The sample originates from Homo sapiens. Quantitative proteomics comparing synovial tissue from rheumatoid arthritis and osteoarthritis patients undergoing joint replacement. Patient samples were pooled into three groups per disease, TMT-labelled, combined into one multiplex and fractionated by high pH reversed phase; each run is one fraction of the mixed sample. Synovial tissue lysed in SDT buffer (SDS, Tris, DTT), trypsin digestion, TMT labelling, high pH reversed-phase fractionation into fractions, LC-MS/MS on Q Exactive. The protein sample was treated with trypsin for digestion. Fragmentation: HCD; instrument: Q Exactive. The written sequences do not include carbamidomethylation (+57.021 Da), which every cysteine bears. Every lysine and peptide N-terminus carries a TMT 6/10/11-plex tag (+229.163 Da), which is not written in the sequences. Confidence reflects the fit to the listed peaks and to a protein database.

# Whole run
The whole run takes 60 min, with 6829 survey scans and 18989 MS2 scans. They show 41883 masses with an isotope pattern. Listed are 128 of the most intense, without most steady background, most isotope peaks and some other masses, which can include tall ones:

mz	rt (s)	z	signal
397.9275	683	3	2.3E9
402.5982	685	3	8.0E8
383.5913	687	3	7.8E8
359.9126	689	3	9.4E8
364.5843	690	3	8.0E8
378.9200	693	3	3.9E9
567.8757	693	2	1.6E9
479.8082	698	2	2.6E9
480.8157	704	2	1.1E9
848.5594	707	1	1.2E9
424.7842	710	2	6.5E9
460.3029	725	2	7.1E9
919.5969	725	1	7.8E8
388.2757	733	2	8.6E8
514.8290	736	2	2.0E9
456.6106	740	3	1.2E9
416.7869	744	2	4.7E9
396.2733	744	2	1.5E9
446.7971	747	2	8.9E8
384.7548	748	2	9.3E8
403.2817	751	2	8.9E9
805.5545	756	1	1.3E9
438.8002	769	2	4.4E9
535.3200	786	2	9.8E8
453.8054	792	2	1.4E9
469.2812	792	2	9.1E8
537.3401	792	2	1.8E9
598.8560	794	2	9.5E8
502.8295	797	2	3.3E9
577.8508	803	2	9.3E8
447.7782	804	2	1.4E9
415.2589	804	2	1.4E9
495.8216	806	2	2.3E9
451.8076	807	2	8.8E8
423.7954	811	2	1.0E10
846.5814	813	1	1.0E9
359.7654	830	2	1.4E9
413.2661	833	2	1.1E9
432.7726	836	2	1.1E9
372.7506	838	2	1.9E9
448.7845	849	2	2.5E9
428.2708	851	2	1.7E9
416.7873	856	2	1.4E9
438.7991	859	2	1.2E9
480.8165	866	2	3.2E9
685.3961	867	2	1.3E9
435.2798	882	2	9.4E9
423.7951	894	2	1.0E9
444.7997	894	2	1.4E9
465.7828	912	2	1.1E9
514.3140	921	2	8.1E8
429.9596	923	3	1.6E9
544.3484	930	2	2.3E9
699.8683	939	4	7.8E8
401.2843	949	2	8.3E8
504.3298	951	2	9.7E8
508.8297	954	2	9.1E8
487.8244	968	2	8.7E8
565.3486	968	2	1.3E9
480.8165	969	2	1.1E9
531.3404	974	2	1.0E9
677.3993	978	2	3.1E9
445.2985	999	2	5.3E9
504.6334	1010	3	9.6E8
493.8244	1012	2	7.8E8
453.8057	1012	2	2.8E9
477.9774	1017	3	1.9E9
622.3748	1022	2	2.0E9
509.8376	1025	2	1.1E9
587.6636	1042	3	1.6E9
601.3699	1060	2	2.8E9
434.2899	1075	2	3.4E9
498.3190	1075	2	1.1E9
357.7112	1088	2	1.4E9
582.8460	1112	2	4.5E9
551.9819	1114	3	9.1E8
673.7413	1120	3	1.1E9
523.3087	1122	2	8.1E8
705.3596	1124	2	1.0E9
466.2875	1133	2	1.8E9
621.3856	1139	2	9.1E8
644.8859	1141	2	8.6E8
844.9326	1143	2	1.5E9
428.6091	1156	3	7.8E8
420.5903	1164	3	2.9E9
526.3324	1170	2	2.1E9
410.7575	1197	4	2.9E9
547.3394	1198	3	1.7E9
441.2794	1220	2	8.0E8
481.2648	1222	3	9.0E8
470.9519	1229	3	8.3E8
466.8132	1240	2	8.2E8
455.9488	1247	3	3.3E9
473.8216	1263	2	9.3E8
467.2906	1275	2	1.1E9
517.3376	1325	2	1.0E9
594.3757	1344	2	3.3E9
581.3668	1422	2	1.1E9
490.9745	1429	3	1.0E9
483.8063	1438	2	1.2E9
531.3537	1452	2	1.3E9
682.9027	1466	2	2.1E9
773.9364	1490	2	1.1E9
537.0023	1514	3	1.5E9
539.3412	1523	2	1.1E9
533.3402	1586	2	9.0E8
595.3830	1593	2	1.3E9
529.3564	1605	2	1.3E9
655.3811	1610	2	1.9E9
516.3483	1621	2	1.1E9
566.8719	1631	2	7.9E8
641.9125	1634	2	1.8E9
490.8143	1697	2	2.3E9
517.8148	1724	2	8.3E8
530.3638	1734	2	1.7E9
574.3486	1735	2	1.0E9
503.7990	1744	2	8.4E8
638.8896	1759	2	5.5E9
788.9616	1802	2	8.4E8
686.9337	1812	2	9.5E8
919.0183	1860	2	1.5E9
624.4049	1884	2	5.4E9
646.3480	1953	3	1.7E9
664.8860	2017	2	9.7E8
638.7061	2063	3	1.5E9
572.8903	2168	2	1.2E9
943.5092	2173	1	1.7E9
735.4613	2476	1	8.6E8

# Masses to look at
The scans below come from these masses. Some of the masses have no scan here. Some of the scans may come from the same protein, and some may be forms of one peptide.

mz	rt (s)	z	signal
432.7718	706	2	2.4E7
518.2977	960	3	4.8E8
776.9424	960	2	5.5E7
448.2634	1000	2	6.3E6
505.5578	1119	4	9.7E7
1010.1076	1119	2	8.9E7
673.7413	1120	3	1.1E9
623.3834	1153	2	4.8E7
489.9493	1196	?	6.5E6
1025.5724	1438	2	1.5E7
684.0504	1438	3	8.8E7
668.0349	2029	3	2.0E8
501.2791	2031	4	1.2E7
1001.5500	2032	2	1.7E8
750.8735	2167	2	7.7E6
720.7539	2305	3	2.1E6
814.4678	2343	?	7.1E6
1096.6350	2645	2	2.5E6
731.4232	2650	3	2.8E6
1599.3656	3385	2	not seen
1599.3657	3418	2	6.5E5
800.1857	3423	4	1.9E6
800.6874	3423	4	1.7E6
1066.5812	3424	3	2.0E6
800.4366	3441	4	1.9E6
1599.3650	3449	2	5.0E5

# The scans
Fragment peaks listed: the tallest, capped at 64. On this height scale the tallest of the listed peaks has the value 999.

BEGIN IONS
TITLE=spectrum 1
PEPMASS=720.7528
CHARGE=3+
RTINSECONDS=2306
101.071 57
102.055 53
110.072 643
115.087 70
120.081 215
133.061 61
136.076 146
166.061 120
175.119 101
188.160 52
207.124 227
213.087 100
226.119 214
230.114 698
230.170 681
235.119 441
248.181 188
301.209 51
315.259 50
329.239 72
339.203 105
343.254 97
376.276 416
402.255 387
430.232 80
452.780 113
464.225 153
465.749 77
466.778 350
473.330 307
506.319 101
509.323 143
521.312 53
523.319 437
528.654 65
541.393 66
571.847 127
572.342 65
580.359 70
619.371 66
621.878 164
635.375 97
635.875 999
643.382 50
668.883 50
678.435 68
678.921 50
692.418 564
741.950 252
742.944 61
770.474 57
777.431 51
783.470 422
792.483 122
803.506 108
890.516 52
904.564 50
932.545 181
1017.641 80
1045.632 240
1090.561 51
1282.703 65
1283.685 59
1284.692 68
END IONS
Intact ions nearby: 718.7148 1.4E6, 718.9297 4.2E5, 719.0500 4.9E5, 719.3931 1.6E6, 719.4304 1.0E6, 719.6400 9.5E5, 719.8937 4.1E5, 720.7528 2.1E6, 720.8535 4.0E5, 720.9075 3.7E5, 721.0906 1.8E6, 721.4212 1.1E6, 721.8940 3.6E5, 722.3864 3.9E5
Best hit: KTDELPQLVTLPHPN - near certain, 99%
Marked peaks: Imm-Q 101.071; Imm-E 102.055; Imm-H 110.072; y1 133.061; int. PH-CO 207.124; y2-NH3 213.087; int. PQ 226.119; y2 230.114; intact tag 230.170; int. PH 235.119; int. LPQ 339.203; b3^2 402.255; y4 464.225; b4^2 466.778; b5^2 523.319; b6^2 571.847; b7^2 635.875; b8^2 692.418; b9^2 741.950; y7 777.431; b10-H2O^2 783.470; b10^2 792.483; b3 803.506; y8 890.516; b4 932.545; a5 1017.641; b5 1045.632

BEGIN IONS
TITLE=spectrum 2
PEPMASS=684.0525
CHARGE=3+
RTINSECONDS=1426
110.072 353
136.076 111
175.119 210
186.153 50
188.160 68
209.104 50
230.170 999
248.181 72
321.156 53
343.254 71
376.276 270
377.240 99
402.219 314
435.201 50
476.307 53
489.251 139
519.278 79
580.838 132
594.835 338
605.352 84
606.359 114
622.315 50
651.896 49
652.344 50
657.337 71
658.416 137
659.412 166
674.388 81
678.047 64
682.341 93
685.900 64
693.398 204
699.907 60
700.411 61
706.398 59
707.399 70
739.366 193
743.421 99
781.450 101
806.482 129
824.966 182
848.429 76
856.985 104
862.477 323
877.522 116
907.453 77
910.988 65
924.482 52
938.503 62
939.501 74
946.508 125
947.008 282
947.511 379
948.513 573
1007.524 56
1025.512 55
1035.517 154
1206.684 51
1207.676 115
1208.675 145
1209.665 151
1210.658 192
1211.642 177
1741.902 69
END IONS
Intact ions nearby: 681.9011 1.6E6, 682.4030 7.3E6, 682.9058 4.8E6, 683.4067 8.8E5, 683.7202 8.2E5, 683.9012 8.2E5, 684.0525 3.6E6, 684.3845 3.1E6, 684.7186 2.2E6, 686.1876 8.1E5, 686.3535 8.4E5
Best hit: GDSPASSKPISINYR - near certain, 99%
Marked peaks: Imm-Y 136.076; y1 175.119; intact tag 230.170; y2-NH3 321.156; b2 402.219; y3-NH3 435.201; b3 489.251; b8^2 594.835; y5 652.344; b5 657.337; prec-H2O^3 678.047; b10^2 699.907; b10^2 M+1 700.411; b11^2 743.421; y12^2 781.450; y13^2 824.966; b13^2 856.985; y7 862.477

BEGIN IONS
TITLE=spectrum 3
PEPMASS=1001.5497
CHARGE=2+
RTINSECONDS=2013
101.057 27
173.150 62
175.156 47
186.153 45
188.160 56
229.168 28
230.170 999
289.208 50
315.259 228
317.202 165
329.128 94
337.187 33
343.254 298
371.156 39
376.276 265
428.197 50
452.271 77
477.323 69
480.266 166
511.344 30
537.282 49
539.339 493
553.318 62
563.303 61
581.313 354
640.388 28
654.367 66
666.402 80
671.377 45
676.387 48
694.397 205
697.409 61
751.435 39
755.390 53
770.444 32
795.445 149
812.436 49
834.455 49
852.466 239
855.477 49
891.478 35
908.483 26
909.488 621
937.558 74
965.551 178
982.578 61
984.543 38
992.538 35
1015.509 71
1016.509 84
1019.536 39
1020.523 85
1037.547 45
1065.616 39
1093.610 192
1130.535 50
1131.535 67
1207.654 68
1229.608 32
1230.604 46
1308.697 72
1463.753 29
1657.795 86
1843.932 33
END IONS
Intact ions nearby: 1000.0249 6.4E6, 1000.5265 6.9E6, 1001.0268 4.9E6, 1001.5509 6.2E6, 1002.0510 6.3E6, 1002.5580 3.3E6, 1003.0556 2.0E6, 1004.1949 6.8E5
Best hit: SYTITGLQPGTDYK - near certain, 99%
Marked peaks: intact tag 230.170; a1 289.208; b1 317.202; int. PGTD 371.156; y1 376.276; a2 452.271; b2 480.266; y2 539.339; a3 553.318; b3-H2O 563.303; b3 581.313; y3 654.367; a4 666.402; b4-H2O 676.387; b4 694.397; b5 795.445; y5 812.436; b6-H2O 834.455; b6 852.466; y6-H2O 891.478; y6 909.488; a7 937.558; b7 965.551; prec-H2O^2 992.538; y7-H2O 1019.536; y7-NH3 1020.523; y7 1037.547; a8 1065.616; b8 1093.610; y9 1207.654; y10 1308.697; b12 1463.753

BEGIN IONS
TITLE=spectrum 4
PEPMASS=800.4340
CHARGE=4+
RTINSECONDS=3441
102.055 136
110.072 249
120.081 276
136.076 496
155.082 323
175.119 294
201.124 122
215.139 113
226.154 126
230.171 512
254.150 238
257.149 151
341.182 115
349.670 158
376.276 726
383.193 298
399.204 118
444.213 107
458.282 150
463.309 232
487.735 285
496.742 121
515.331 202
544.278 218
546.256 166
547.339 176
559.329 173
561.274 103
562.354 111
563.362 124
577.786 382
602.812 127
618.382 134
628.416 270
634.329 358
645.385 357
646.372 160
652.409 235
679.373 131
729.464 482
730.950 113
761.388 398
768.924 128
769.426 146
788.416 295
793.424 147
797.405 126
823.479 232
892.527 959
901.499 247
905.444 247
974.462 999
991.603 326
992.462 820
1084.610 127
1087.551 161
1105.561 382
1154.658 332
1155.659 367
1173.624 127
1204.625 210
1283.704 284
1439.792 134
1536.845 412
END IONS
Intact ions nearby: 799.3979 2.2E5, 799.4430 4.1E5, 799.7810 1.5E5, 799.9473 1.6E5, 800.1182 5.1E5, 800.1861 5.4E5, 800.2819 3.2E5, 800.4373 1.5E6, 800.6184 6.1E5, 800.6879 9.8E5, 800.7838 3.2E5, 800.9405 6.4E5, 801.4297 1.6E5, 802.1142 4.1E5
Best hit: EVTSDSGSIVVSGLTPGVEYVYTIQVLR picked at isotope +1 - near certain, 99%
Marked peaks: Imm-E 102.055; Imm-Y 136.076; int. PG 155.082; y1 175.119; int. VT 201.124; int. LT 215.139; intact tag 230.171; int. PGV 254.150; int. PGVE 383.193; b2 458.282; y4 515.331; int. PGVEY 546.256; b3 559.329; y5 628.416; y6 729.464; b5 761.388; y13^2 768.924; y13^2 M+1 769.426; y7 892.527; b7 905.444; b8-H2O 974.462; y8 991.603; b9-H2O 1087.551; b9 1105.561; y9 1154.658; y9 M+1 1155.659; b10 1204.625; y10 1283.704; y12 1439.792; y13 1536.845

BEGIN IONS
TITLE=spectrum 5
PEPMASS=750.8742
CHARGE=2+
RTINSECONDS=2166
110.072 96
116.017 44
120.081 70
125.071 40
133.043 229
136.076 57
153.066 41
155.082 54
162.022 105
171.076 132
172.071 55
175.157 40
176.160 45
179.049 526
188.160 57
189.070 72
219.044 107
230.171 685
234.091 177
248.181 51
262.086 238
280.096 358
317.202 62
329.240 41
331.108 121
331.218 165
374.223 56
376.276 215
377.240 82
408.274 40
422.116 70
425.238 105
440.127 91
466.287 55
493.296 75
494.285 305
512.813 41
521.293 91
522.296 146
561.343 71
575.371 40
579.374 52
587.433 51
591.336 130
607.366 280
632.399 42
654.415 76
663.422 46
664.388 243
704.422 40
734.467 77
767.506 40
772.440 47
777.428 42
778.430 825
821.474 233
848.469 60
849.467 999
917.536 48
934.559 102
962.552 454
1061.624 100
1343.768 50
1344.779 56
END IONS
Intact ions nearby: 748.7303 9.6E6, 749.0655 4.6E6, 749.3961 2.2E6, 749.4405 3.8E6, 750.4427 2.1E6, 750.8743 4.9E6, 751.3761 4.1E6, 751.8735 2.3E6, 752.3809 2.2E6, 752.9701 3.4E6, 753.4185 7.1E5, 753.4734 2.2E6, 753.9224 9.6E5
Best hit: TYLGNALVCTC - near certain, 99%
Marked peaks: Imm-C(cam) 133.043; Imm-Y 136.076; int. GN 172.071; y1 179.049; intact tag 230.171; y2-H2O 262.086; y2 280.096; b1 331.218; y3-H2O 422.116; y3 440.127; a2 466.287; b2 494.285; a3 579.374; b3 607.366; b4 664.388; b5 778.430; a6 821.474; b6 849.467; a7 934.559; b7 962.552; b8 1061.624

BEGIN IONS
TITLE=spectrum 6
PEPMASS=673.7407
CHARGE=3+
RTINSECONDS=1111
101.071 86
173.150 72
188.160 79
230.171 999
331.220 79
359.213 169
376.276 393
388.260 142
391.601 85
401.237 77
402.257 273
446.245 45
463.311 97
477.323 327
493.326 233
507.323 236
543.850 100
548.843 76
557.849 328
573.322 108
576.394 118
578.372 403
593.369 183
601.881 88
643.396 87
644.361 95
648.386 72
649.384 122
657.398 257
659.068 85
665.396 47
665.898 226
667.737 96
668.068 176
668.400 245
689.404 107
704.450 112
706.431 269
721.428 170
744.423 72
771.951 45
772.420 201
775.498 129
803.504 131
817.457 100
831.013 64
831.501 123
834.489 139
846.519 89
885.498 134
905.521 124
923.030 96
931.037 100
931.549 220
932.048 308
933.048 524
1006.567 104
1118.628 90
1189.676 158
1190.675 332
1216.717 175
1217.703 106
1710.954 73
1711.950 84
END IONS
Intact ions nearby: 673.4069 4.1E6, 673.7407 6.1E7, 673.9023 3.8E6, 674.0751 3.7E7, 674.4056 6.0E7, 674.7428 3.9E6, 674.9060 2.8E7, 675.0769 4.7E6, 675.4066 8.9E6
Best hit: ESKPLTAQQTTK - near certain, 99%
Marked peaks: Imm-Q 101.071; intact tag 230.171; a1 331.220; b1 359.213; y1 376.276; b3^2 402.257; b2 446.245; y2 477.323; b5^2 507.323; b6-H2O^2 548.843; b6^2 557.849; y3 578.372; b7^2 593.369; b8-H2O^2 648.386; b8^2 657.398; prec-H2O^3 667.737; prec-NH3^3 668.068; prec-NH3^3 M+1 668.400; y4-NH3 689.404; y4 706.431; b9^2 721.428; b10^2 771.951; a3 775.498; b3 803.504; y5-NH3 817.457; y11^2 831.013; y5 834.489; y6 905.521; y7 1006.567; y9 1216.717
Likely co-fragmented peptide: GNTAAQLSK (2+, m/z 674.40): b2 401.237; y2 463.311; b4 573.322; y3 576.394; b5 644.361; y4 704.450; b6 772.420; b7 885.498

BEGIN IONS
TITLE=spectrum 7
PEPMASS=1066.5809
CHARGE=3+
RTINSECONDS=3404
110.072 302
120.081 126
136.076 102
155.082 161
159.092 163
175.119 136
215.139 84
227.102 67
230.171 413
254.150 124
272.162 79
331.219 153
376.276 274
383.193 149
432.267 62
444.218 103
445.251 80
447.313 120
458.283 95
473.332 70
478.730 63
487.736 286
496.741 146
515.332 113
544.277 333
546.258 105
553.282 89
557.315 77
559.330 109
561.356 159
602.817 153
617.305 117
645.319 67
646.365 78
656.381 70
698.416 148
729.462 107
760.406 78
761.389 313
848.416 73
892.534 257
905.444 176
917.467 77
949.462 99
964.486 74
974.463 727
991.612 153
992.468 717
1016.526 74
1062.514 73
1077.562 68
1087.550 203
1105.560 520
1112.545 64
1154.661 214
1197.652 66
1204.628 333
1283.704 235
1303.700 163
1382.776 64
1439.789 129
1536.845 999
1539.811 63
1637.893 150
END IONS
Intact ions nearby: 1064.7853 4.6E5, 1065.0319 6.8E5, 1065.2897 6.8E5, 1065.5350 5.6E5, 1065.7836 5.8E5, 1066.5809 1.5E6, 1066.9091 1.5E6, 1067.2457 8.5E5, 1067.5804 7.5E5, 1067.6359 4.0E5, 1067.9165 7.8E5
Best hit: EVTSDSGSIVVSGLTPGVEYVYTIQVLR - near certain, 99%
Marked peaks: Imm-Y 136.076; int. PG 155.082; y1 175.119; int. LT 215.139; intact tag 230.171; int. PGV 254.150; int. GLT 272.162; a1 331.219; int. PGVE 383.193; b2 458.283; y4 515.332; int. PGVEY 546.258; b3 559.330; b4 646.365; y6 729.462; y13-NH3^2 760.406; b5 761.389; b6 848.416; y7 892.534; b7 905.444; a8 964.486; b8-H2O 974.463; b8 992.468; a9 1077.562; b9-H2O 1087.550; b9 1105.560; y9 1154.661; b10 1204.628; y10 1283.704; b11 1303.700; y11 1382.776; y12 1439.789; y13 1536.845; y14 1637.893

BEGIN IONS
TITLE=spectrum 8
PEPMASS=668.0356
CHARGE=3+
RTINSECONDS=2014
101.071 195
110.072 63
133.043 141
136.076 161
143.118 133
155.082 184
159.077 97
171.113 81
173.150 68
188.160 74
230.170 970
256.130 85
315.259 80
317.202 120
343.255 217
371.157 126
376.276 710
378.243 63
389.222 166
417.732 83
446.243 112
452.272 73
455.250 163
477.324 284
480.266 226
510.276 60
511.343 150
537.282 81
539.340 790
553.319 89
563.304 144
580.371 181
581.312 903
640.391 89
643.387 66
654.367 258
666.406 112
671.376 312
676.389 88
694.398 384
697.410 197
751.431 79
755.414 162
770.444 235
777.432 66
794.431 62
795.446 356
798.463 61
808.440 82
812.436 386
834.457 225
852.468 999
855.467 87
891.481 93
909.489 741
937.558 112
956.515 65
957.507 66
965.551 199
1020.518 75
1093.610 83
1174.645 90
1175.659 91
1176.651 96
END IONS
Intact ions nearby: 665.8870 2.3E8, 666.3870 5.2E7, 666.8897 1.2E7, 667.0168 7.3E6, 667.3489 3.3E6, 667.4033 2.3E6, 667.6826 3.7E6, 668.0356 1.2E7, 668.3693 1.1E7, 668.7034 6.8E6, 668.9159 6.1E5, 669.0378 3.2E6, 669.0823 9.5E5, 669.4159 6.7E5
The same neutral mass as scan 3, in a different charge state and at about the same time. Recurring here: scan 3's b6, b7, b8, y1, y2, y3, y5 and y6.
Best hit: SYTITGLQPGTDYK - near certain, 99%
Marked peaks: Imm-Q 101.071; Imm-Y 136.076; int. GL-CO 143.118; int. PG 155.082; int. TG 159.077; int. GL 171.113; intact tag 230.170; int. PGT 256.130; b1 317.202; int. PGTD 371.157; y1 376.276; y6-H2O^2 446.243; a2 452.272; y6^2 455.250; b2 480.266; y7-H2O^2 510.276; y2 539.340; a3 553.319; b3-H2O 563.304; b3 581.312; y3 654.367; a4 666.406; b4-H2O 676.389; b4 694.398; y4 755.414; b5-H2O 777.432; y5-H2O 794.431; b5 795.446; y5 812.436; b6-H2O 834.457; b6 852.468; y6-H2O 891.481; y6 909.489; a7 937.558; b7 965.551; y7-NH3 1020.518; b8 1093.610

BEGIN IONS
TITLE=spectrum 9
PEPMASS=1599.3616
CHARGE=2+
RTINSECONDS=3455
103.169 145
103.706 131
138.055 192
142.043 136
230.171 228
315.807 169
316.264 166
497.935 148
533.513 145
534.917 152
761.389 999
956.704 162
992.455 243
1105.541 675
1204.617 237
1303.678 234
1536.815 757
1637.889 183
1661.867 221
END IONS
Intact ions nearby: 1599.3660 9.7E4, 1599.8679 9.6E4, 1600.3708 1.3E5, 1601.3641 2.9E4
The same neutral mass as scan 7, in a different charge state. The peaks in common include scan 7's b5, b8, b9, b10, b11, y13 and y14.
Best hit: EVTSDSGSIVVSGLTPGVEYVYTIQVLR - very likely, 90%
Marked peaks: b5 761.389; b8 992.455; b9 1105.541; b10 1204.617; b11 1303.678; y13 1536.815; y14 1637.889; b15 1661.867

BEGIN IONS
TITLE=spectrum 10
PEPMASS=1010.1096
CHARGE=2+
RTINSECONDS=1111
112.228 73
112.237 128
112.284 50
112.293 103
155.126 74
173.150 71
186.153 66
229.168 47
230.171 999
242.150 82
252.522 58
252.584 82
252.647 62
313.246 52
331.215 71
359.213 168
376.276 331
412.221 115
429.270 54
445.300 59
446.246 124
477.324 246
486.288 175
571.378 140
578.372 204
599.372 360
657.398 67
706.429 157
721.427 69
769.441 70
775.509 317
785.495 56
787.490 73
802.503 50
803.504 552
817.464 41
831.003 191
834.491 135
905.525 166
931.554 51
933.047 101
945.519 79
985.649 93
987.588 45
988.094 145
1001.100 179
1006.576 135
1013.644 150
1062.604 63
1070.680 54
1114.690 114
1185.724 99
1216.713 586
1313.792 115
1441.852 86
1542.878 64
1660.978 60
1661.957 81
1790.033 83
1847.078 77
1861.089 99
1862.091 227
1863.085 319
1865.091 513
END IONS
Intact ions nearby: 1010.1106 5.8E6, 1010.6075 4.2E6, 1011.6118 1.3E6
Same neutral mass as scan 6, in a different charge state and at about the same time. The peaks in common include that scan's y2, y3, y4, y5, y6, y7, y9 and y11^2.
Best hit: ESKPLTAQQTTK - near certain, 99%
Marked peaks: intact tag 230.171; a1 331.215; b1 359.213; y1 376.276; int. SK 445.300; b2 446.246; y2 477.324; y3 578.372; b8^2 657.398; y4 706.429; b9^2 721.427; a3 775.509; b3-H2O 785.495; y10^2 787.490; b3 803.504; y5-NH3 817.464; y11^2 831.003; y5 834.491; y6 905.525; a5 985.649; prec-H2O^2 1001.100; y7 1006.576; b5 1013.644; b6 1114.690; b7 1185.724; y9 1216.713; b8 1313.792; b9 1441.852; b10 1542.878

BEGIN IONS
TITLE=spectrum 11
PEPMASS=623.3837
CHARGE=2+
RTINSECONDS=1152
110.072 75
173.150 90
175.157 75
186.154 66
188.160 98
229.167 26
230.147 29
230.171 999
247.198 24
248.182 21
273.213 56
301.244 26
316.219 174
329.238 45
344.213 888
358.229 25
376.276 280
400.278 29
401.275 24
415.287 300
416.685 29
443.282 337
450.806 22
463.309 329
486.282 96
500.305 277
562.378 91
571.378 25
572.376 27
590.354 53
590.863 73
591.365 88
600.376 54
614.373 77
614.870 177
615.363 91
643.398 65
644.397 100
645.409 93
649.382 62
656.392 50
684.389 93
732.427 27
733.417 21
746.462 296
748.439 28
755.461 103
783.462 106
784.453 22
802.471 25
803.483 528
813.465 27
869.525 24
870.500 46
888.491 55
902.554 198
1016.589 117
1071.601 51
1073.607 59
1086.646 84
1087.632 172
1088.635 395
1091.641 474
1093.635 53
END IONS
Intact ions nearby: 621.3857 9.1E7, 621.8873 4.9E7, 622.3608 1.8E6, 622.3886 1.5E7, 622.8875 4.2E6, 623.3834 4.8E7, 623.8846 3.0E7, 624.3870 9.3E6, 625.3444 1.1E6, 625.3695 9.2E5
Best hit: NVGPSVSK - near certain, 98%
Marked peaks: intact tag 230.171; a1 316.219; b1 344.213; y1 376.276; a2 415.287; b2 443.282; y2 463.309; b3 500.305; y3 562.378; prec-H2O^2 614.373; prec-NH3^2 614.870; a5 656.392; b5 684.389; y5 746.462; a6 755.461; b6 783.462; y6 803.483; y7 902.554

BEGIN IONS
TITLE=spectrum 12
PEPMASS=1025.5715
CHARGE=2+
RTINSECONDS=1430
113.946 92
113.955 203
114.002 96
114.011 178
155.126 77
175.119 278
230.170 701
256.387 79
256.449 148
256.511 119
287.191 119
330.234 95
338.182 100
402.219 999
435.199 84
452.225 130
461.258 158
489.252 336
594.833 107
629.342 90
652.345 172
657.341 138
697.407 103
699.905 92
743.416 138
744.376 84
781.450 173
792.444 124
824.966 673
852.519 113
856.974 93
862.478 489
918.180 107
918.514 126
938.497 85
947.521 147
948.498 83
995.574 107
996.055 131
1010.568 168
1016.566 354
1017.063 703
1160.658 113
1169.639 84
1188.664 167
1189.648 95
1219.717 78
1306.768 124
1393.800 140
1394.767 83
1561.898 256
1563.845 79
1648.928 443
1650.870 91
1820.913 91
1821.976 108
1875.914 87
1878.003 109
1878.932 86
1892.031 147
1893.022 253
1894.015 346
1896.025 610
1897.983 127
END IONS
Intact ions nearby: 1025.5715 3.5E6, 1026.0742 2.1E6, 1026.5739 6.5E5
Same neutral mass as scan 2, at another charge and at about the same time. Recurring here: scan 2's b10^2, b11^2, b13^2, y1, y5, y7, y12^2 and y13^2.
Best hit: GDSPASSKPISINYR - near certain, 99%
Marked peaks: y1 175.119; intact tag 230.170; b1 287.191; y2 338.182; b2 402.219; y3-NH3 435.199; y3 452.225; a3 461.258; b3 489.252; b8^2 594.833; a5 629.342; y5 652.345; b5 657.341; y10^2 697.407; b10^2 699.905; b11^2 743.416; b6 744.376; y12^2 781.450; y13^2 824.966; b13^2 856.974; y7 862.478; prec-H2O^2 1016.566; prec-NH3^2 1017.063; b8 1188.664; y9 1306.768; y10 1393.800; y12 1561.898; y13 1648.928

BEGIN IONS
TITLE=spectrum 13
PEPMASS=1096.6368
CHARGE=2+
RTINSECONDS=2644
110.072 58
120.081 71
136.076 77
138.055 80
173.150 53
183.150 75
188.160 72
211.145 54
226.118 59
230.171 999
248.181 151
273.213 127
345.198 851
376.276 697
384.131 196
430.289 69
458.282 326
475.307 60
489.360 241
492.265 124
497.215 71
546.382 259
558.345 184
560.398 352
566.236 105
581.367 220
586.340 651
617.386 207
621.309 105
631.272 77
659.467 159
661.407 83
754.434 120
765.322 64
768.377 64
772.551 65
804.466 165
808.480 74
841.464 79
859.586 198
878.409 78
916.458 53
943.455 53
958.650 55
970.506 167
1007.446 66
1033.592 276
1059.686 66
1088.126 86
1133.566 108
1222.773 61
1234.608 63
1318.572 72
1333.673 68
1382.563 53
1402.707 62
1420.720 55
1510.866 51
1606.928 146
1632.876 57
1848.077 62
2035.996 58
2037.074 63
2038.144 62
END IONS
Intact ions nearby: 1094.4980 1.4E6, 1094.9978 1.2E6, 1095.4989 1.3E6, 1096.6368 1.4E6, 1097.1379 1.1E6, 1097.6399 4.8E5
Best hit: N(+0.98)LQPASEYTVSLVAIK - near certain, 99%
Marked peaks: Imm-Y 136.076; int. QP 226.118; intact tag 230.171; b1 345.198; y1 376.276; a2 430.289; b2 458.282; y2 489.360; a3 558.345; y3 560.398; b3 586.340; y4 659.467; b5 754.434; y5 772.551; b6 841.464; y6 859.586; y7 958.650; b7 970.506; prec-NH3^2 1088.126; b8 1133.566; y9 1222.773; b9 1234.608; b11-H2O 1402.707; b11 1420.720; y13 1606.928; b13 1632.876; y15 1848.077

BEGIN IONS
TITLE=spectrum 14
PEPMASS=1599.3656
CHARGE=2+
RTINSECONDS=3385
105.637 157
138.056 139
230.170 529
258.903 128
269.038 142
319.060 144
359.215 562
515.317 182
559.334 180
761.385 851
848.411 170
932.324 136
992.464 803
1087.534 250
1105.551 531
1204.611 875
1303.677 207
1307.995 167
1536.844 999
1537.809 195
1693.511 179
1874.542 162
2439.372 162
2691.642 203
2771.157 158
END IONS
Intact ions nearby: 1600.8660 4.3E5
The same neutral mass as scan 7, at another charge and at about the same time. The peaks in common include scan 7's b3, b5, b6, b8, b9, b10, b11 and y13.
Best hit: EVTSDSGSIVVSGLTPGVEYVYTIQVLR - very likely, 90%
Marked peaks: intact tag 230.170; b1 359.215; y4 515.317; b3 559.334; b5 761.385; b6 848.411; b8 992.464; b9-H2O 1087.534; b9 1105.551; b10 1204.611; b11 1303.677; y13 1536.844

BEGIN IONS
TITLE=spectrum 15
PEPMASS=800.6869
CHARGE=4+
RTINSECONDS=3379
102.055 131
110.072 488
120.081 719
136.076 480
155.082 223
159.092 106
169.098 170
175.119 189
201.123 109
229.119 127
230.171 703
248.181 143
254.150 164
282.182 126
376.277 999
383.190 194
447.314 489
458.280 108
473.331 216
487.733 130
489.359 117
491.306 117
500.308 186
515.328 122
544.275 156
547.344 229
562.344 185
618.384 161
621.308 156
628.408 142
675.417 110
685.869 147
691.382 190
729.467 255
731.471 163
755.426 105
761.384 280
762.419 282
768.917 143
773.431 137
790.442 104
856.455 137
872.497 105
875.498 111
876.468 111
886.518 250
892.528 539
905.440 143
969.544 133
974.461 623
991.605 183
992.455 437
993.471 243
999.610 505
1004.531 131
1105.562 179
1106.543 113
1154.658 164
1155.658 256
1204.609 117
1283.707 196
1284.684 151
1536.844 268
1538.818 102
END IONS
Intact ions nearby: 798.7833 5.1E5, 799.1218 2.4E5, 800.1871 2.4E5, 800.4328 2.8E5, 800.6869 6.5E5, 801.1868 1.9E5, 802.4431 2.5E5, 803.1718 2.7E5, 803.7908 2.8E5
Best hit: EVTSDSGSIVVSGLTPGVEYVYTIQVLR picked at isotope +2 - near certain, 99%
Marked peaks: Imm-E 102.055; Imm-Y 136.076; y1 175.119; intact tag 230.171; int. PGV 254.150; int. PGVE 383.190; b2 458.280; y4 515.328; y5 628.408; y26^4 685.869; y6 729.467; b5 761.384; y13^2 768.917; y7-NH3 875.498; y7 892.528; b7 905.440; b8-H2O 974.461; y8 991.605; b8 992.455; b9 1105.562; y9 1154.658; y9 M+1 1155.658; b10 1204.609; y10 1283.707; y13 1536.844

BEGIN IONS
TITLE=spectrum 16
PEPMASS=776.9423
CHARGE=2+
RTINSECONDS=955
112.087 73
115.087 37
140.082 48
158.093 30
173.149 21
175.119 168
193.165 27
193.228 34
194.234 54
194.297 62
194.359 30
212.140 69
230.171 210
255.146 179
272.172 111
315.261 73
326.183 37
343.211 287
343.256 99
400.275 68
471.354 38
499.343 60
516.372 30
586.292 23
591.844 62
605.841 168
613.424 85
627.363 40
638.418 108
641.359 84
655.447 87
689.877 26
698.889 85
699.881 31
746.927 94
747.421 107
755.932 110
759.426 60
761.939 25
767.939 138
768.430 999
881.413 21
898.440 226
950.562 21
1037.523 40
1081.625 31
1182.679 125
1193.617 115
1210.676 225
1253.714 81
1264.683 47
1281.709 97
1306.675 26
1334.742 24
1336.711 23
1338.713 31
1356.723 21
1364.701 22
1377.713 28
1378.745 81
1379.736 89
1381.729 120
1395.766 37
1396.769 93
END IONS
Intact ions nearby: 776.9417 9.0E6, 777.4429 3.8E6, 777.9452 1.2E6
Best hit: LGVRPSQGGEAPR - near certain, 99%
Marked peaks: Imm-R-NH3 112.087; y1-NH3 158.093; y1 175.119; intact tag 230.171; y2-NH3 255.146; y2 272.172; a1 315.261; y3-NH3 326.183; y3 343.211; b1 343.256; b2 400.275; a3 471.354; b3 499.343; y6 586.292; b10^2 605.841; b4-NH3 638.418; b11^2 641.359; b4 655.447; b12^2 689.877; prec-H2O^2 767.939; prec-NH3^2 768.430; y9-NH3 881.413; y9 898.440; b7-NH3 950.562; y10-NH3 1037.523; b9 1081.625; a10 1182.679; y12-NH3 1193.617; b10 1210.676; a11 1253.714; b11-NH3 1264.683; b11 1281.709; b12 1378.745

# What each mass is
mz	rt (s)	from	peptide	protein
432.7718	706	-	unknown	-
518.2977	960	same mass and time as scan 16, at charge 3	LGVRPSQGGEAPR	FN1
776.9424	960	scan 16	LGVRPSQGGEAPR	FN1
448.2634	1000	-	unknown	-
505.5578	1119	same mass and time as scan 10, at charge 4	ESKPLTAQQTTK	FN1
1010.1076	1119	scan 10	ESKPLTAQQTTK	FN1
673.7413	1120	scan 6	ESKPLTAQQTTK	FN1
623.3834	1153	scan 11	NVGPSVSK	FN1
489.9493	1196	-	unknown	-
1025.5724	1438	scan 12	GDSPASSKPISINYR	FN1
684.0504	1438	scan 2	GDSPASSKPISINYR	FN1
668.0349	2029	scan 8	SYTITGLQPGTDYK	FN1
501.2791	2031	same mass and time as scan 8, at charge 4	SYTITGLQPGTDYK	FN1
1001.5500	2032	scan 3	SYTITGLQPGTDYK	FN1
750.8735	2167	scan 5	TYLGNALVCTC	FN1
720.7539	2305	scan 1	KTDELPQLVTLPHPN	FN1
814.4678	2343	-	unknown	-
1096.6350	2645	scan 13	N(+0.98)LQPASEYTVSLVAIK	FN1
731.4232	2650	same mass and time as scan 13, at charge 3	N(+0.98)LQPASEYTVSLVAIK	FN1
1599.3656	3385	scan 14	EVTSDSGSIVVSGLTPGVEYVYTIQVLR	FN1
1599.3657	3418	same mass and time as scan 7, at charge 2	EVTSDSGSIVVSGLTPGVEYVYTIQVLR	FN1
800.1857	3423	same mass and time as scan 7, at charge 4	EVTSDSGSIVVSGLTPGVEYVYTIQVLR	FN1
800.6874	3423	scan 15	EVTSDSGSIVVSGLTPGVEYVYTIQVLR picked at isotope +2	FN1
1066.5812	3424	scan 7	EVTSDSGSIVVSGLTPGVEYVYTIQVLR	FN1
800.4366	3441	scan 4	EVTSDSGSIVVSGLTPGVEYVYTIQVLR picked at isotope +1	FN1
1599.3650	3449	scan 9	EVTSDSGSIVVSGLTPGVEYVYTIQVLR	FN1

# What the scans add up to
- Scans 1, 2, 3, 4, 5, 6, 7, 8, 9, 10, 11, 12, 13, 14, 15 and 16: 9 peptides of Fibronectin (FN1, P02751). These scans cover residues 68-78, 985-996, 1043-1050, 1055-1070, 1117-1157, 1616-1630, 1958-1971 and 2081-2095 of its 2477 residues.